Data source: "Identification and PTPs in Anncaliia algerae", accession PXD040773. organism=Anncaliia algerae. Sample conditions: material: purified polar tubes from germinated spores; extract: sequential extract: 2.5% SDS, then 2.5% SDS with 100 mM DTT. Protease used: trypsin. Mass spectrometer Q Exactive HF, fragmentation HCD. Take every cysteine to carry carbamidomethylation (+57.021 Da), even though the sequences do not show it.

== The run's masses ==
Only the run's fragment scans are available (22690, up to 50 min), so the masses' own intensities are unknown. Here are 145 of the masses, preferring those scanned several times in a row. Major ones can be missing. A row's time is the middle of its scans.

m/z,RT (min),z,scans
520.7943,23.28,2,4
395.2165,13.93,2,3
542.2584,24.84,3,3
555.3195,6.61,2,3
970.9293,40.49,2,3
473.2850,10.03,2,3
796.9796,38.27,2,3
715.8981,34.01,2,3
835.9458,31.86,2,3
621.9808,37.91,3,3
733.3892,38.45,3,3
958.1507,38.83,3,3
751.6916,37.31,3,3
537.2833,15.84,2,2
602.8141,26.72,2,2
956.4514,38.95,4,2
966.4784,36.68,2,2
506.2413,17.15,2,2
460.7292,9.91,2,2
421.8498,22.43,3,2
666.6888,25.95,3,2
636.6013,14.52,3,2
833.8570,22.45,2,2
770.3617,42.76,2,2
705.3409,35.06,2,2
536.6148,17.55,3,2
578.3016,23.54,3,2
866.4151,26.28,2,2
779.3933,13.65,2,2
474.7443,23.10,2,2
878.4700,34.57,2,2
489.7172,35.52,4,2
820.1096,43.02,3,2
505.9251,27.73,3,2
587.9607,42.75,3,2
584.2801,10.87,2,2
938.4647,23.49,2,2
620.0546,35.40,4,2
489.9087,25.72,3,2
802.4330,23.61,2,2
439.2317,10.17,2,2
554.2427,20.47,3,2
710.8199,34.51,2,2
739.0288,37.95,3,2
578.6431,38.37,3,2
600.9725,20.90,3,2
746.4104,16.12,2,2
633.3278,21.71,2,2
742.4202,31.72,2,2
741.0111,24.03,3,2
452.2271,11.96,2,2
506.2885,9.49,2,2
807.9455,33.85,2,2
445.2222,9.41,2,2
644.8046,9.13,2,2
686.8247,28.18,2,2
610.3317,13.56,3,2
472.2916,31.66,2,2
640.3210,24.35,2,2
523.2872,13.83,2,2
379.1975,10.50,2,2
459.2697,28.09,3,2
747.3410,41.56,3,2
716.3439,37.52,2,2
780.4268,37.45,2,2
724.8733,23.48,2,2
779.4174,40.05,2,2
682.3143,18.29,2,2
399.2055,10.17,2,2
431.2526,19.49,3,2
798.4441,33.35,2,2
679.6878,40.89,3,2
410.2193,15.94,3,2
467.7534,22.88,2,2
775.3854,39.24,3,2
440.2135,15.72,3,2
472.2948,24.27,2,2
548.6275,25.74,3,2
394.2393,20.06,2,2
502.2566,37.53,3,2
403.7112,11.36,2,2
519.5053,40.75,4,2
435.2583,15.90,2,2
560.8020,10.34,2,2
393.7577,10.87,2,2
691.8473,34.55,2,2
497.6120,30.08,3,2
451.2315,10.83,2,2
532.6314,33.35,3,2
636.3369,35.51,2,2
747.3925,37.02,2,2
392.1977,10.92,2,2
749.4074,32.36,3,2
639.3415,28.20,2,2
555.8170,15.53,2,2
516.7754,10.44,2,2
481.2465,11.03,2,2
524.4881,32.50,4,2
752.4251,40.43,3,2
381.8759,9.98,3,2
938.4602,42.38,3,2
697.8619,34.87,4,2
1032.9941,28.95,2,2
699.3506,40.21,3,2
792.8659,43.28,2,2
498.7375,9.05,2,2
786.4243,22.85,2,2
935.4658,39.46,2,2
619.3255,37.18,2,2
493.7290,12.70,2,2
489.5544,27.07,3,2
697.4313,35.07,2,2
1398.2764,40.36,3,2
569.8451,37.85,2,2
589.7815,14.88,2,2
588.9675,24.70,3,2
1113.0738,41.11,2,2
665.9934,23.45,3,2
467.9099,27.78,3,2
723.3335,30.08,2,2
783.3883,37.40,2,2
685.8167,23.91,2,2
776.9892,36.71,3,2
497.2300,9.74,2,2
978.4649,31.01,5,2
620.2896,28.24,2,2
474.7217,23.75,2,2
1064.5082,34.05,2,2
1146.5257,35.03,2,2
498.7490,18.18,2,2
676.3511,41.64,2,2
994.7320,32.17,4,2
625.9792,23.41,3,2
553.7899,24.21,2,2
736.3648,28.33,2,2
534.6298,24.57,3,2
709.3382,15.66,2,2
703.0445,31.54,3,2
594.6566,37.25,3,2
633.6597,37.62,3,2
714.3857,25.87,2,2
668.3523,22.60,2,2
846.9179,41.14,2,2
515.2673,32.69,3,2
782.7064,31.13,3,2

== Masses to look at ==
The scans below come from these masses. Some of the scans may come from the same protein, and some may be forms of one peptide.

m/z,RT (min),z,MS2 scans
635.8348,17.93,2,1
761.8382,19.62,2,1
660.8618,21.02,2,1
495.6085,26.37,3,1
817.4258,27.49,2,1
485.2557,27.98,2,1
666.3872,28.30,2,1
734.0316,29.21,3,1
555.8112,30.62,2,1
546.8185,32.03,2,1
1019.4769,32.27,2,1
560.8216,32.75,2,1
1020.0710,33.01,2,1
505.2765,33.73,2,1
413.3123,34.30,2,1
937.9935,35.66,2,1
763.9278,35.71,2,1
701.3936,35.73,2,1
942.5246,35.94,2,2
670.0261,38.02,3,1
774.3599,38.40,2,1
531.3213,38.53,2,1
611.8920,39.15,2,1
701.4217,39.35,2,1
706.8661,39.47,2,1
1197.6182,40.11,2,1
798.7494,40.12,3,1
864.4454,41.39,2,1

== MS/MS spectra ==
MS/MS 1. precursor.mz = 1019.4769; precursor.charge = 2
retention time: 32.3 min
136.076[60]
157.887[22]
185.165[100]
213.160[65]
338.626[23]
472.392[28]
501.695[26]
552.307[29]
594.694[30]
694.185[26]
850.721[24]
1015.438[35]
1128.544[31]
Potential peptides: {"IVYGGGSFELTCSDYLEK": "60%"}
Assigned peaks: 552.307 (y4); 1015.438 (y8); 1128.544 (y9); 213.160 (b2); 185.165 (a2); 136.076 (imm. Y)

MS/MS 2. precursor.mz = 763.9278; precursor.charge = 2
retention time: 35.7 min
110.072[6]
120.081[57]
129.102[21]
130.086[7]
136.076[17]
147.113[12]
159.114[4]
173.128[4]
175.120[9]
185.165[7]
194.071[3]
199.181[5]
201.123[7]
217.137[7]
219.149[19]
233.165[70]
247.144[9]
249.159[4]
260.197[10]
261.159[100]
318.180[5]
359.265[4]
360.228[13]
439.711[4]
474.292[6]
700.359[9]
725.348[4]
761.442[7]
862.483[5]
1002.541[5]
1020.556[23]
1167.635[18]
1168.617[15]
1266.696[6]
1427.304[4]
Potential peptides: {"LFVFGTTSTVDVIK": "99%"}
Assigned peaks: 147.113 (y1); 260.197 (y2); 359.265 (y3); 474.292 (y4); 761.442 (y7); 862.483 (y8); 1020.556 (y10); 1167.635 (y11); 1266.696 (y12); 261.159 (b2); 360.228 (b3); 129.102 (y1-H2O); 130.086 (y1-NH3); 1002.541 (y10-H2O); 233.165 (a2); 173.128 (internal-TV-CO); 201.123 (internal-TV); 219.149 (internal-FV-CO); 247.144 (internal-FV); 120.081 (imm. F)

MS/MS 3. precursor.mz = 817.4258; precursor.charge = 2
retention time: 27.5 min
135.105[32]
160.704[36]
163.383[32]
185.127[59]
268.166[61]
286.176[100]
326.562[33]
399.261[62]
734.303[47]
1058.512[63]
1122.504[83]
Potential peptides: {"IATLLSTSLGPNGM(+15.99)DK": "90%"}
Assigned peaks: 734.303 (y7); 1122.504 (y11); 185.127 (b2); 286.176 (b3); 399.261 (b4); 1058.512 (y11-CH4SO); 268.166 (b3-H2O)

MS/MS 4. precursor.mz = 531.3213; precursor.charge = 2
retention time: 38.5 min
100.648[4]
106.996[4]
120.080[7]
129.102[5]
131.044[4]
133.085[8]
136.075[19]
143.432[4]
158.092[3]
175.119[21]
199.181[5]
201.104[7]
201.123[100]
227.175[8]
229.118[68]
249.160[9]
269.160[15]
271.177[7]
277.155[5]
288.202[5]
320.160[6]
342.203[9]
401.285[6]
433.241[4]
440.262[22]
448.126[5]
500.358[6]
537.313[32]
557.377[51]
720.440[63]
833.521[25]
Potential peptides: {"DLLYGVILR": "99%"}
Assigned peaks: 175.119 (y1); 288.202 (y2); 401.285 (y3); 500.358 (y4); 557.377 (y5); 720.440 (y6); 833.521 (y7); 229.118 (b2); 342.203 (b3); 158.092 (y1-NH3); 271.177 (y2-NH3); 201.123 (a2); 199.181 (internal-LL-CO); 227.175 (internal-LL); 249.160 (internal-LY-CO); 277.155 (internal-LY); 320.160 (internal-YGV); 433.241 (internal-LYGV); 136.075 (imm. Y)

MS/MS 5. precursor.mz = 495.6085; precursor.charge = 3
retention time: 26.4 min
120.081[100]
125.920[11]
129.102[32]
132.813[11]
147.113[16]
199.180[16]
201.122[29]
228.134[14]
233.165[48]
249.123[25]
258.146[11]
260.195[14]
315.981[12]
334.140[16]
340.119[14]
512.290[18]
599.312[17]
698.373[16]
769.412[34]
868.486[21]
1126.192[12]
Potential peptides: {"IFEGAVVAVSHDIK": "99%"}
Assigned peaks: 147.113 (y1); 260.195 (y2); 512.290 (y4); 599.312 (y5); 698.373 (y6); 769.412 (y7); 868.486 (y8); 129.102 (y1-H2O); 233.165 (a2); 228.134 (internal-GAV); 258.146 (internal-AVS); 334.140 (internal-FEG); 120.081 (imm. F)

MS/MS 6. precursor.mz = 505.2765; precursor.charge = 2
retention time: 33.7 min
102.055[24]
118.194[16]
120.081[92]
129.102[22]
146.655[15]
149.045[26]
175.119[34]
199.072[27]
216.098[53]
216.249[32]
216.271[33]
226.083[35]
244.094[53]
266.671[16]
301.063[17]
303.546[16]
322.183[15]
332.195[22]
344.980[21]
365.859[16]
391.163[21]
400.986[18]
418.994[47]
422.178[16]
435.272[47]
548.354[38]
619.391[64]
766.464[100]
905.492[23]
Potential peptides: {"NEFALLFR": "99%"}
Assigned peaks: 175.119 (y1); 322.183 (y2); 435.272 (y3); 548.354 (y4); 619.391 (y5); 766.464 (y6); 244.094 (b2); 391.163 (b3); 226.083 (b2-H2O); 216.098 (a2); 332.195 (internal-FAL); 102.055 (imm. E); 120.081 (imm. F)

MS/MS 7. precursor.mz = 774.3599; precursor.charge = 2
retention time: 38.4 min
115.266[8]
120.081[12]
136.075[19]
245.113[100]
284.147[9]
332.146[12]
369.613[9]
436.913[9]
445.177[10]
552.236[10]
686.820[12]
Potential peptides: {"ALLADLDEPDYSPE": "60%"}
Assigned peaks: 245.113 (y2); 332.146 (y3); 136.075 (imm. Y)

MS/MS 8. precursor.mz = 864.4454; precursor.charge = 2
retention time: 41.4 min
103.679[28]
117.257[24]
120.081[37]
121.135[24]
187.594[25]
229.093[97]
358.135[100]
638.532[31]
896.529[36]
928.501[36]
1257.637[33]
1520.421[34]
Potential peptides: {"NNEIESLYTIGSLFK": "60%"}
Assigned peaks: 928.501 (y8); 229.093 (b2); 358.135 (b3); 120.081 (imm. F)

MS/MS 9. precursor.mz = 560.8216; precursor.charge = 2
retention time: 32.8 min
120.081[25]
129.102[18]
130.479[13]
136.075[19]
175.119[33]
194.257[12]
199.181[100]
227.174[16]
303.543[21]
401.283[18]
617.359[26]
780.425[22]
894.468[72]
Potential peptides: {"LINYTDLLR": "99%"}
Assigned peaks: 175.119 (y1); 401.283 (y3); 617.359 (y5); 780.425 (y6); 894.468 (y7); 227.174 (b2); 199.181 (a2); 136.075 (imm. Y)

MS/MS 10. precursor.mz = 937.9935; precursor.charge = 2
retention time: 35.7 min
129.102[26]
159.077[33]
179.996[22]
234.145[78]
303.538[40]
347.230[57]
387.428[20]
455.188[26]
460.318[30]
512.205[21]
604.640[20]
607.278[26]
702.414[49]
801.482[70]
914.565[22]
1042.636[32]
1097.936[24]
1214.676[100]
Potential peptides: {"GTGTSSGIGDQIVNQLLSK": "99%"}
Assigned peaks: 234.145 (y2); 347.230 (y3); 460.318 (y4); 702.414 (y6); 801.482 (y7); 914.565 (y8); 1042.636 (y9); 1214.676 (y11); 159.077 (b2); 129.102 (y1-H2O)

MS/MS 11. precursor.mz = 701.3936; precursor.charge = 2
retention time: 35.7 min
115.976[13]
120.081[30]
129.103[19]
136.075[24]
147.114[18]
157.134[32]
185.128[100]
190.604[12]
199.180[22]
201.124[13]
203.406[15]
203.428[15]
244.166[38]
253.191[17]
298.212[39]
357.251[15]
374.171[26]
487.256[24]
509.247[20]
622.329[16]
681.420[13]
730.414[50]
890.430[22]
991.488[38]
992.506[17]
Potential peptides: {"IAILTCPFELPK": "99%"}
Assigned peaks: 147.114 (y1); 244.166 (y2); 357.251 (y3); 730.414 (y6); 991.488 (y8); 185.128 (b2); 298.212 (b3); 129.103 (y1-H2O); 157.134 (a2); 374.171 (internal-PFE); 487.256 (internal-PFEL); 120.081 (imm. F)

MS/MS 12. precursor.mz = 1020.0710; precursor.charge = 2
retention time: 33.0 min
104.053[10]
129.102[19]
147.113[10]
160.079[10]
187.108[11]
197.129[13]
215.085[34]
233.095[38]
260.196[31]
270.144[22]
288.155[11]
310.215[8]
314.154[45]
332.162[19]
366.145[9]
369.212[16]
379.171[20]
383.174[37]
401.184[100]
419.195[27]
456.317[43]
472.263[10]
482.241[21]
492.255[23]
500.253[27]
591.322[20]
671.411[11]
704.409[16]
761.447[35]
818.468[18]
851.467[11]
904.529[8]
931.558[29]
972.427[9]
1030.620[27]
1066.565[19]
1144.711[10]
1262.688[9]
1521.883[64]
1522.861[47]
Potential peptides: {"MTVSVPSGHIVLFNTPVLK": "99%"}
Assigned peaks: 147.113 (y1); 260.196 (y2); 456.317 (y4); 671.411 (y6); 818.468 (y7); 931.558 (y8); 1030.620 (y9); 1521.883 (y14); 761.447 (y14++); 233.095 (b2); 332.162 (b3); 419.195 (b4); 129.102 (y1-H2O); 704.409 (y13-NH3++); 215.085 (b2-H2O); 314.154 (b3-H2O); 401.184 (b4-H2O); 500.253 (b5-H2O); 187.108 (internal-VS); 197.129 (internal-VP); 270.144 (internal-TVS-H2O); 288.155 (internal-TVS); 379.171 (internal-PSGH); 492.255 (internal-PSGHI); 591.322 (internal-PSGHIV); 104.053 (imm. M)

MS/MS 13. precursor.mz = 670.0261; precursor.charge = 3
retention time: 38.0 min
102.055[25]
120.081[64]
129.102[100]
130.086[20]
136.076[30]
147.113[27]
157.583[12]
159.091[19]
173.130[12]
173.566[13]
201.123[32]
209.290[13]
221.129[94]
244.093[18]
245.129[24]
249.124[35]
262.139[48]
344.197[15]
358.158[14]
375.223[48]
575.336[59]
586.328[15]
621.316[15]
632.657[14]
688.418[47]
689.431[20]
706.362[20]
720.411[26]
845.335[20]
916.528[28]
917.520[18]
Potential peptides: {"TFKPFVNEEDLISIIDK": "99%"}
Assigned peaks: 147.113 (y1); 262.139 (y2); 375.223 (y3); 575.336 (y5); 688.418 (y6); 916.528 (y8); 249.124 (b2); 720.411 (b6); 129.102 (y1-H2O); 130.086 (y1-NH3); 221.129 (a2); 173.130 (internal-IS-CO); 201.123 (internal-IS); 244.093 (internal-NE); 245.129 (internal-PF); 344.197 (internal-PFV); 358.158 (internal-EDL); 102.055 (imm. E); 120.081 (imm. F)

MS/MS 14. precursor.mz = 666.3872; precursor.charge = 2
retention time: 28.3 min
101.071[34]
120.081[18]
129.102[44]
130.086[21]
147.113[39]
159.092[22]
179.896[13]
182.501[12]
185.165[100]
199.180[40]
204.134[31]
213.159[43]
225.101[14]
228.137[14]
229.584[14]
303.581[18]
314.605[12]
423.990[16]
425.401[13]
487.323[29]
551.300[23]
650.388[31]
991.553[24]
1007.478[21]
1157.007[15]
Potential peptides: {"IVQNNIYGLLGK": "99%"}
Assigned peaks: 147.113 (y1); 204.134 (y2); 487.323 (y5); 650.388 (y6); 991.553 (y9); 213.159 (b2); 129.102 (y1-H2O); 130.086 (y1-NH3); 551.300 (b5-H2O); 185.165 (a2); 101.071 (imm. Q)

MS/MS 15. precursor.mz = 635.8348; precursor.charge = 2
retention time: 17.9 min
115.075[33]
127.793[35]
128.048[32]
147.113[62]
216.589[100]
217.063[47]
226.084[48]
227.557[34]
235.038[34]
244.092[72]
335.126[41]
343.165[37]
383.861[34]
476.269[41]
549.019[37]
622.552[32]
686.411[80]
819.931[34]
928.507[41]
Potential peptides: {"ENVNQPITLDK": "99%"}
Assigned peaks: 147.113 (y1); 476.269 (y4); 686.411 (y6); 928.507 (y8); 244.092 (b2); 343.165 (b3); 226.084 (b2-H2O)

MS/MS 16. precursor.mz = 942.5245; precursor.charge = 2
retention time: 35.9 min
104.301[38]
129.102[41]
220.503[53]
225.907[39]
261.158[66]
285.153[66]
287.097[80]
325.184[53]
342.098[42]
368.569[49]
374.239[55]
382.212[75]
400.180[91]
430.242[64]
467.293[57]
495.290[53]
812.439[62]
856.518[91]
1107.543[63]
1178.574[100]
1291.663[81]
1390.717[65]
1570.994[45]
Potential peptides: {"IGNDLSESVLINGVVLNK": "90%"}
Assigned peaks: 261.158 (y2); 374.239 (y3); 856.518 (y8); 285.153 (b3); 400.180 (b4); 129.102 (y1-H2O); 287.097 (internal-GND)

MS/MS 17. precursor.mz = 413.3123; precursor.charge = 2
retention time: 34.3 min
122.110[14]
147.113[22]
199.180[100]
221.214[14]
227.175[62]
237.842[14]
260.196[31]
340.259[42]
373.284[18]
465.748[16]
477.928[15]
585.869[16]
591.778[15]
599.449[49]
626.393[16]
Potential peptides: {"LILLILK": "40%", "IILLLLK": "40%", "LLILIIK": "10%"}
These differ only by I and L, which have the same mass.
Assigned peaks for the leading candidate: 147.113 (y1); 260.196 (y2); 373.284 (y3); 599.449 (y5); 227.175 (b2); 340.259 (b3); 199.180 (a2)

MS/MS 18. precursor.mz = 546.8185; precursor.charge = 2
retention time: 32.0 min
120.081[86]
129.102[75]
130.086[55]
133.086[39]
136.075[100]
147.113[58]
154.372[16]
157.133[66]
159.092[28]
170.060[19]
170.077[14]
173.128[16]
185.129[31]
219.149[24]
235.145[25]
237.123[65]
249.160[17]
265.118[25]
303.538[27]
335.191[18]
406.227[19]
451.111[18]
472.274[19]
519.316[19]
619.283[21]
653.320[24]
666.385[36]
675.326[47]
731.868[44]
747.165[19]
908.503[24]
Potential peptides: {"ALLEFIASTK": "99%"}
Assigned peaks: 147.113 (y1); 335.191 (y3); 406.227 (y4); 519.316 (y5); 666.385 (y6); 908.503 (y8); 185.129 (b2); 129.102 (y1-H2O); 130.086 (y1-NH3); 157.133 (a2); 120.081 (imm. F)

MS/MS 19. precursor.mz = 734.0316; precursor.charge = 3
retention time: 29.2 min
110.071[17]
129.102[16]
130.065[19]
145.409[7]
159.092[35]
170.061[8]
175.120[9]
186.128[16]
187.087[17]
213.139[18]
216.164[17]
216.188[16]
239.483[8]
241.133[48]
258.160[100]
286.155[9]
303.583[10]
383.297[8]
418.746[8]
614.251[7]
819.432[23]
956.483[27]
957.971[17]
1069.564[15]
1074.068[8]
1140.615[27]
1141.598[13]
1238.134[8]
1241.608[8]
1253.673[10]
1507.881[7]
Potential peptides: {"WVGGSEMEAIALHSNGSIVSR": "90%"}
Assigned peaks: 175.120 (y1); 819.432 (y8); 956.483 (y9); 1069.564 (y10); 1140.615 (y11); 1253.673 (y12); 957.971 (y19++); 286.155 (b2); 258.160 (a2); 110.071 (imm. H); 159.092 (imm. W)

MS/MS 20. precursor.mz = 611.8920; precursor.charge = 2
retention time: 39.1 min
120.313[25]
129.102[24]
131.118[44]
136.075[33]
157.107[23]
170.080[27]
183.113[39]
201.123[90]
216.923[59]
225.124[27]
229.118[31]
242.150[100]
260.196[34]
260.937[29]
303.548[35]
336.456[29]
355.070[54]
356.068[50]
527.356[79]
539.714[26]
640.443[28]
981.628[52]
Potential peptides: {"IQLLDLPGIIK": "90%"}
Assigned peaks: 260.196 (y2); 527.356 (y5); 640.443 (y6); 981.628 (y9); 242.150 (b2); 129.102 (y1-H2O); 225.124 (b2-NH3)

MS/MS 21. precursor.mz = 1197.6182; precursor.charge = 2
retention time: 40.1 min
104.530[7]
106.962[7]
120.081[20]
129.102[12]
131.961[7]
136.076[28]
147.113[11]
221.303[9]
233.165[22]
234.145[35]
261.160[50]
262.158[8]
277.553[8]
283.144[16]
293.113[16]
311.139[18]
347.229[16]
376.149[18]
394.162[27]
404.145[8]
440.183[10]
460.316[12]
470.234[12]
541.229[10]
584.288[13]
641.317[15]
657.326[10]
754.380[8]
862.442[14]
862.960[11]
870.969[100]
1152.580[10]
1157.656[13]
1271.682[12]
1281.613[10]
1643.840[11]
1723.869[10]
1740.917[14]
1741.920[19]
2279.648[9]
Potential peptides: {"IFYETPPFQNGINLGNELLSK": "90%"}
Assigned peaks: 147.113 (y1); 234.145 (y2); 347.229 (y3); 460.316 (y4); 1157.656 (y11); 1740.917 (y16); 870.969 (y16++); 261.160 (b2); 129.102 (y1-H2O); 233.165 (a2); 283.144 (internal-FY-CO); 293.113 (internal-YE); 311.139 (internal-FY); 376.149 (internal-YET-H2O); 394.162 (internal-YET); 440.183 (internal-FYE); 541.229 (internal-FYET); 120.081 (imm. F); 136.076 (imm. Y); 1741.920 (y16 isotope)

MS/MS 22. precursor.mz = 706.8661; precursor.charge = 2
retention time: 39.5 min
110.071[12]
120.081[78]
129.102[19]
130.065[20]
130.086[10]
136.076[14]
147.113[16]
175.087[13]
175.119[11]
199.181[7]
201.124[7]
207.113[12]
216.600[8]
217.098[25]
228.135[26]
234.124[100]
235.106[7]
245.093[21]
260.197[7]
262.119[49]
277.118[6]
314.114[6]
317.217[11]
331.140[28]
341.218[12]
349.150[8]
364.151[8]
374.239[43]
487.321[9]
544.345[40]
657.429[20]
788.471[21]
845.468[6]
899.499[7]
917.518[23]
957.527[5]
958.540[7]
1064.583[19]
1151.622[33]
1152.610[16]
Potential peptides: {"NFSFEMLGIGGLK": "99%"}
Assigned peaks: 147.113 (y1); 260.197 (y2); 317.217 (y3); 374.239 (y4); 487.321 (y5); 544.345 (y6); 657.429 (y7); 788.471 (y8); 917.518 (y9); 1064.583 (y10); 1151.622 (y11); 262.119 (b2); 349.150 (b3); 129.102 (y1-H2O); 130.086 (y1-NH3); 899.499 (y9-H2O); 245.093 (b2-NH3); 331.140 (b3-H2O); 234.124 (a2); 207.113 (internal-FS-CO); 217.098 (internal-FS-H2O); 228.135 (internal-GIG); 235.106 (internal-FS); 277.118 (internal-FE); 341.218 (internal-LGIG); 364.151 (internal-SFE); 120.081 (imm. F)

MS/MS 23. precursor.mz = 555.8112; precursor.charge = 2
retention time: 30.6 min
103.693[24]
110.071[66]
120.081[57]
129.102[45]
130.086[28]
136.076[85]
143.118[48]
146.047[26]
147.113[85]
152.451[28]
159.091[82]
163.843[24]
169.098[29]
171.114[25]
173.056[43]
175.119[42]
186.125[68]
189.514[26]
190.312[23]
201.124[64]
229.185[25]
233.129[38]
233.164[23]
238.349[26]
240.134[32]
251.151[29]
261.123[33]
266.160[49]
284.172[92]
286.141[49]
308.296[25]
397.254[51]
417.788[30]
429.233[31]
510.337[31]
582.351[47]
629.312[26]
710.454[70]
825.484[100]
Potential peptides: {"DGLDSLLLHK": "99%"}
Assigned peaks: 147.113 (y1); 284.172 (y2); 397.254 (y3); 510.337 (y4); 710.454 (y6); 825.484 (y7); 173.056 (b2); 286.141 (b3); 129.102 (y1-H2O); 130.086 (y1-NH3); 266.160 (y2-H2O); 429.233 (internal-LDSL); 110.071 (imm. H)

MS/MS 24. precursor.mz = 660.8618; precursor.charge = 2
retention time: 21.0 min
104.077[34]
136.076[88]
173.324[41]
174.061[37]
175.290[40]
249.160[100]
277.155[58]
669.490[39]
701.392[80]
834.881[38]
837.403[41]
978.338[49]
Potential peptides: {"IYTEIGLANQAK": "60%"}
Assigned peaks: 701.392 (y7); 277.155 (b2); 249.160 (a2); 136.076 (imm. Y)

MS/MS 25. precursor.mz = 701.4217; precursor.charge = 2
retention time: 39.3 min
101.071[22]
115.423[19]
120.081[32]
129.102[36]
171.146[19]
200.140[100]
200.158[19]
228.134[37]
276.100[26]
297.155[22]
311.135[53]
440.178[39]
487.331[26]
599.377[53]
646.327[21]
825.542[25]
Potential peptides: {"NISYVLLPILEK": "90%"}
Assigned peaks: 599.377 (y5); 825.542 (y7); 228.134 (b2); 129.102 (y1-H2O); 297.155 (b3-H2O); 200.140 (a2)

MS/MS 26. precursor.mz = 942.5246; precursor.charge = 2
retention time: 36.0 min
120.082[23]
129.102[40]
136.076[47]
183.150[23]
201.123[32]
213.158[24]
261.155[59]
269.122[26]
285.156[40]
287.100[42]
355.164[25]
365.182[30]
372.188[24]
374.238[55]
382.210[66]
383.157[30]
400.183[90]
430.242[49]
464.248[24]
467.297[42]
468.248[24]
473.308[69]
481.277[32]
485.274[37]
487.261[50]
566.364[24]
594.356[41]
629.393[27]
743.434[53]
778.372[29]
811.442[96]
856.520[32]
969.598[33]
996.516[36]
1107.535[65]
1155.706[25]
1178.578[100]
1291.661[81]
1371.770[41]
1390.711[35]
Same precursor as scan 16 and at about the same time. Shared peaks include scan 16's b3, b4, y2, y3 and y8.
Potential peptides: {"IGNDLSESVLINGVVLNK": "99%"}
Assigned peaks: 261.155 (y2); 374.238 (y3); 473.308 (y4); 629.393 (y6); 743.434 (y7); 856.520 (y8); 969.598 (y9); 1155.706 (y11); 1371.770 (y13); 285.156 (b3); 400.183 (b4); 129.102 (y1-H2O); 383.157 (b4-NH3); 372.188 (a4); 287.100 (internal-GND)

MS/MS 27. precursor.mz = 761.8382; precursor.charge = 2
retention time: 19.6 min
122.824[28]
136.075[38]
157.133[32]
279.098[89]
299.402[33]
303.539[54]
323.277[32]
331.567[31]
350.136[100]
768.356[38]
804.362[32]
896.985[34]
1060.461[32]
Potential peptides: {"YDAIEYTNNEYK": "90%"}
Assigned peaks: 768.356 (y6); 1060.461 (y8); 279.098 (b2); 350.136 (b3); 136.075 (imm. Y)

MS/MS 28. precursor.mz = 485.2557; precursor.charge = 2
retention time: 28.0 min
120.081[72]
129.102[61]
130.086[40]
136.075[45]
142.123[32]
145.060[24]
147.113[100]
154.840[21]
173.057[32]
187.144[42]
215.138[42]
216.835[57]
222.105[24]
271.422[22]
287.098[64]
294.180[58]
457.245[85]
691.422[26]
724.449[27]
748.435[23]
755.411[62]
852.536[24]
Potential peptides: {"DGNLIYFK": "99%"}
Assigned peaks: 147.113 (y1); 294.180 (y2); 457.245 (y3); 173.057 (b2); 287.098 (b3); 129.102 (y1-H2O); 130.086 (y1-NH3); 145.060 (a2); 120.081 (imm. F); 136.075 (imm. Y)

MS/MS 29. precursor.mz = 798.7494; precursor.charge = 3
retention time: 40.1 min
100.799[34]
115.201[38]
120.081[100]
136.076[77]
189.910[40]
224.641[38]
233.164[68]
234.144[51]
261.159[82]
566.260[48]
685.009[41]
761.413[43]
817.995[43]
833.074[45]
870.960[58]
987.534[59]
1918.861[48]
Same neutral mass as scan 21, at another charge and at about the same time. Shared peaks include that scan's b2, y2 and y16++.
Potential peptides: {"IFYETPPFQNGINLGNELLSK": "60%"}
Assigned peaks: 234.144 (y2); 987.534 (y9); 870.960 (y16++); 261.159 (b2); 233.164 (a2); 120.081 (imm. F); 136.076 (imm. Y)

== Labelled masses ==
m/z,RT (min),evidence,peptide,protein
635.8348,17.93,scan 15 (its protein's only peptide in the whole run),ENVNQPITLDK,Proteasome endopeptidase complex (A0A059F0M8) (rests on one peptide)
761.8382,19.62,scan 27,YDAIEYTNNEYK,Aminopeptidase (A0A059F3S8)
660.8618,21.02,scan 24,IYTEIGLANQAK (uncertain),"Aminopeptidase (A0A059F3S8), if the peptide is right"
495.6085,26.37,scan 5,IFEGAVVAVSHDIK,ABC transporter domain-containing protein (A0A059F5G9)
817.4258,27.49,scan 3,IATLLSTSLGPNGM(+15.99)DK,"T-complex protein 1, epsilon subunit (A0A059F2H0)"
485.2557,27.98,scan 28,DGNLIYFK,ABC transporter domain-containing protein (A0A059F5G9)
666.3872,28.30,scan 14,IVQNNIYGLLGK,ABC transporter domain-containing protein (A0A059F5G9)
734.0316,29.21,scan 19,WVGGSEMEAIALHSNGSIVSR,"T-complex protein 1, epsilon subunit (A0A059F2H0)"
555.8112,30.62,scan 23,DGLDSLLLHK,ABC transporter domain-containing protein (A0A059F5G9)
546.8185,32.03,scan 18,ALLEFIASTK,EXS domain-containing protein (A0A059F0H8)
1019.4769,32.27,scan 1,IVYGGGSFELTCSDYLEK (uncertain),"T-complex protein 1, epsilon subunit (A0A059F2H0), if the peptide is right"
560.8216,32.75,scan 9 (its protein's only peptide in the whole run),LINYTDLLR,"Probable glutamate--tRNA ligase, cytoplasmic (A0A059F449) (rests on one peptide)"
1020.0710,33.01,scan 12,MTVSVPSGHIVLFNTPVLK,Aminopeptidase (A0A059F3S8)
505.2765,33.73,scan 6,NEFALLFR,Vesicular-fusion protein SEC18 (A0A059F2H8)
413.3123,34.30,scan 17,LILLILK (I or L uncertain),Uncharacterized protein (A0A059EWT6)
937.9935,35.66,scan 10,GTGTSSGIGDQIVNQLLSK,Vesicular-fusion protein SEC18 (A0A059F2H8)
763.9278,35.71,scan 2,LFVFGTTSTVDVIK,Vesicular-fusion protein SEC18 (A0A059F2H8)
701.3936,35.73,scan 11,IAILTCPFELPK,"T-complex protein 1, epsilon subunit (A0A059F2H0)"
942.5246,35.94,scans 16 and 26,IGNDLSESVLINGVVLNK,"T-complex protein 1, epsilon subunit (A0A059F2H0)"
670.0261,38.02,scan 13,TFKPFVNEEDLISIIDK,ABC transporter domain-containing protein (A0A059F5G9)
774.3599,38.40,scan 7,ALLADLDEPDYSPE (uncertain),"Vesicular-fusion protein SEC18 (A0A059F2H8), if the peptide is right"
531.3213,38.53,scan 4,DLLYGVILR,Uncharacterized protein (A0A059EWT6)
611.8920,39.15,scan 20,IQLLDLPGIIK,OBG-type G domain-containing protein (A0A059EZC9)
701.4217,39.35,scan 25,NISYVLLPILEK,EXS domain-containing protein (A0A059F0H8)
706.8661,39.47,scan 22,NFSFEMLGIGGLK,Vesicular-fusion protein SEC18 (A0A059F2H8)
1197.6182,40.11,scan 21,IFYETPPFQNGINLGNELLSK,Vesicular-fusion protein SEC18 (A0A059F2H8)
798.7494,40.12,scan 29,IFYETPPFQNGINLGNELLSK (uncertain),"Vesicular-fusion protein SEC18 (A0A059F2H8), if the peptide is right"
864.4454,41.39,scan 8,NNEIESLYTIGSLFK (uncertain),"TIP49 P-loop domain-containing protein (A0A059EZE6), if the peptide is right"

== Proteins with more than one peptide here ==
- Scans 2, 6, 10, 21 and 22: 5 peptides of Vesicular-fusion protein SEC18 (H312_01155, A0A059F2H8). These scans cover residues 183-203, 309-327, 472-492 and 603-616 of its 674 residues. Scans 7 and 29 may belong here too.
- Scans 3, 11, 16, 19 and 26: 4 peptides of T-complex protein 1, epsilon subunit (H312_01045, A0A059F2H0). These scans cover residues 36-51, 204-221, 237-248 and 313-333 of its 522 residues. Scan 1 may belong here too.
- Scans 4 and 17: 2 peptides of Uncharacterized protein (H312_03129, A0A059EWT6). These scans cover residues 50-56 and 246-254 of its 342 residues.
- Scans 5, 13, 14, 23 and 28: 5 peptides of ABC transporter domain-containing protein (H312_00257, A0A059F5G9). These scans cover residues 31-47, 113-124, 520-533 and 547-564 of its 566 residues.
- Scans 12 and 27: 2 peptides of Aminopeptidase (H312_00581, A0A059F3S8). These scans cover residues 124-142 and 172-183 of its 847 residues. Scan 24 may belong here too.
- Scans 18 and 25: 2 peptides of EXS domain-containing protein (H312_01754, A0A059F0H8). These scans cover residues 227-236 and 263-274 of its 677 residues.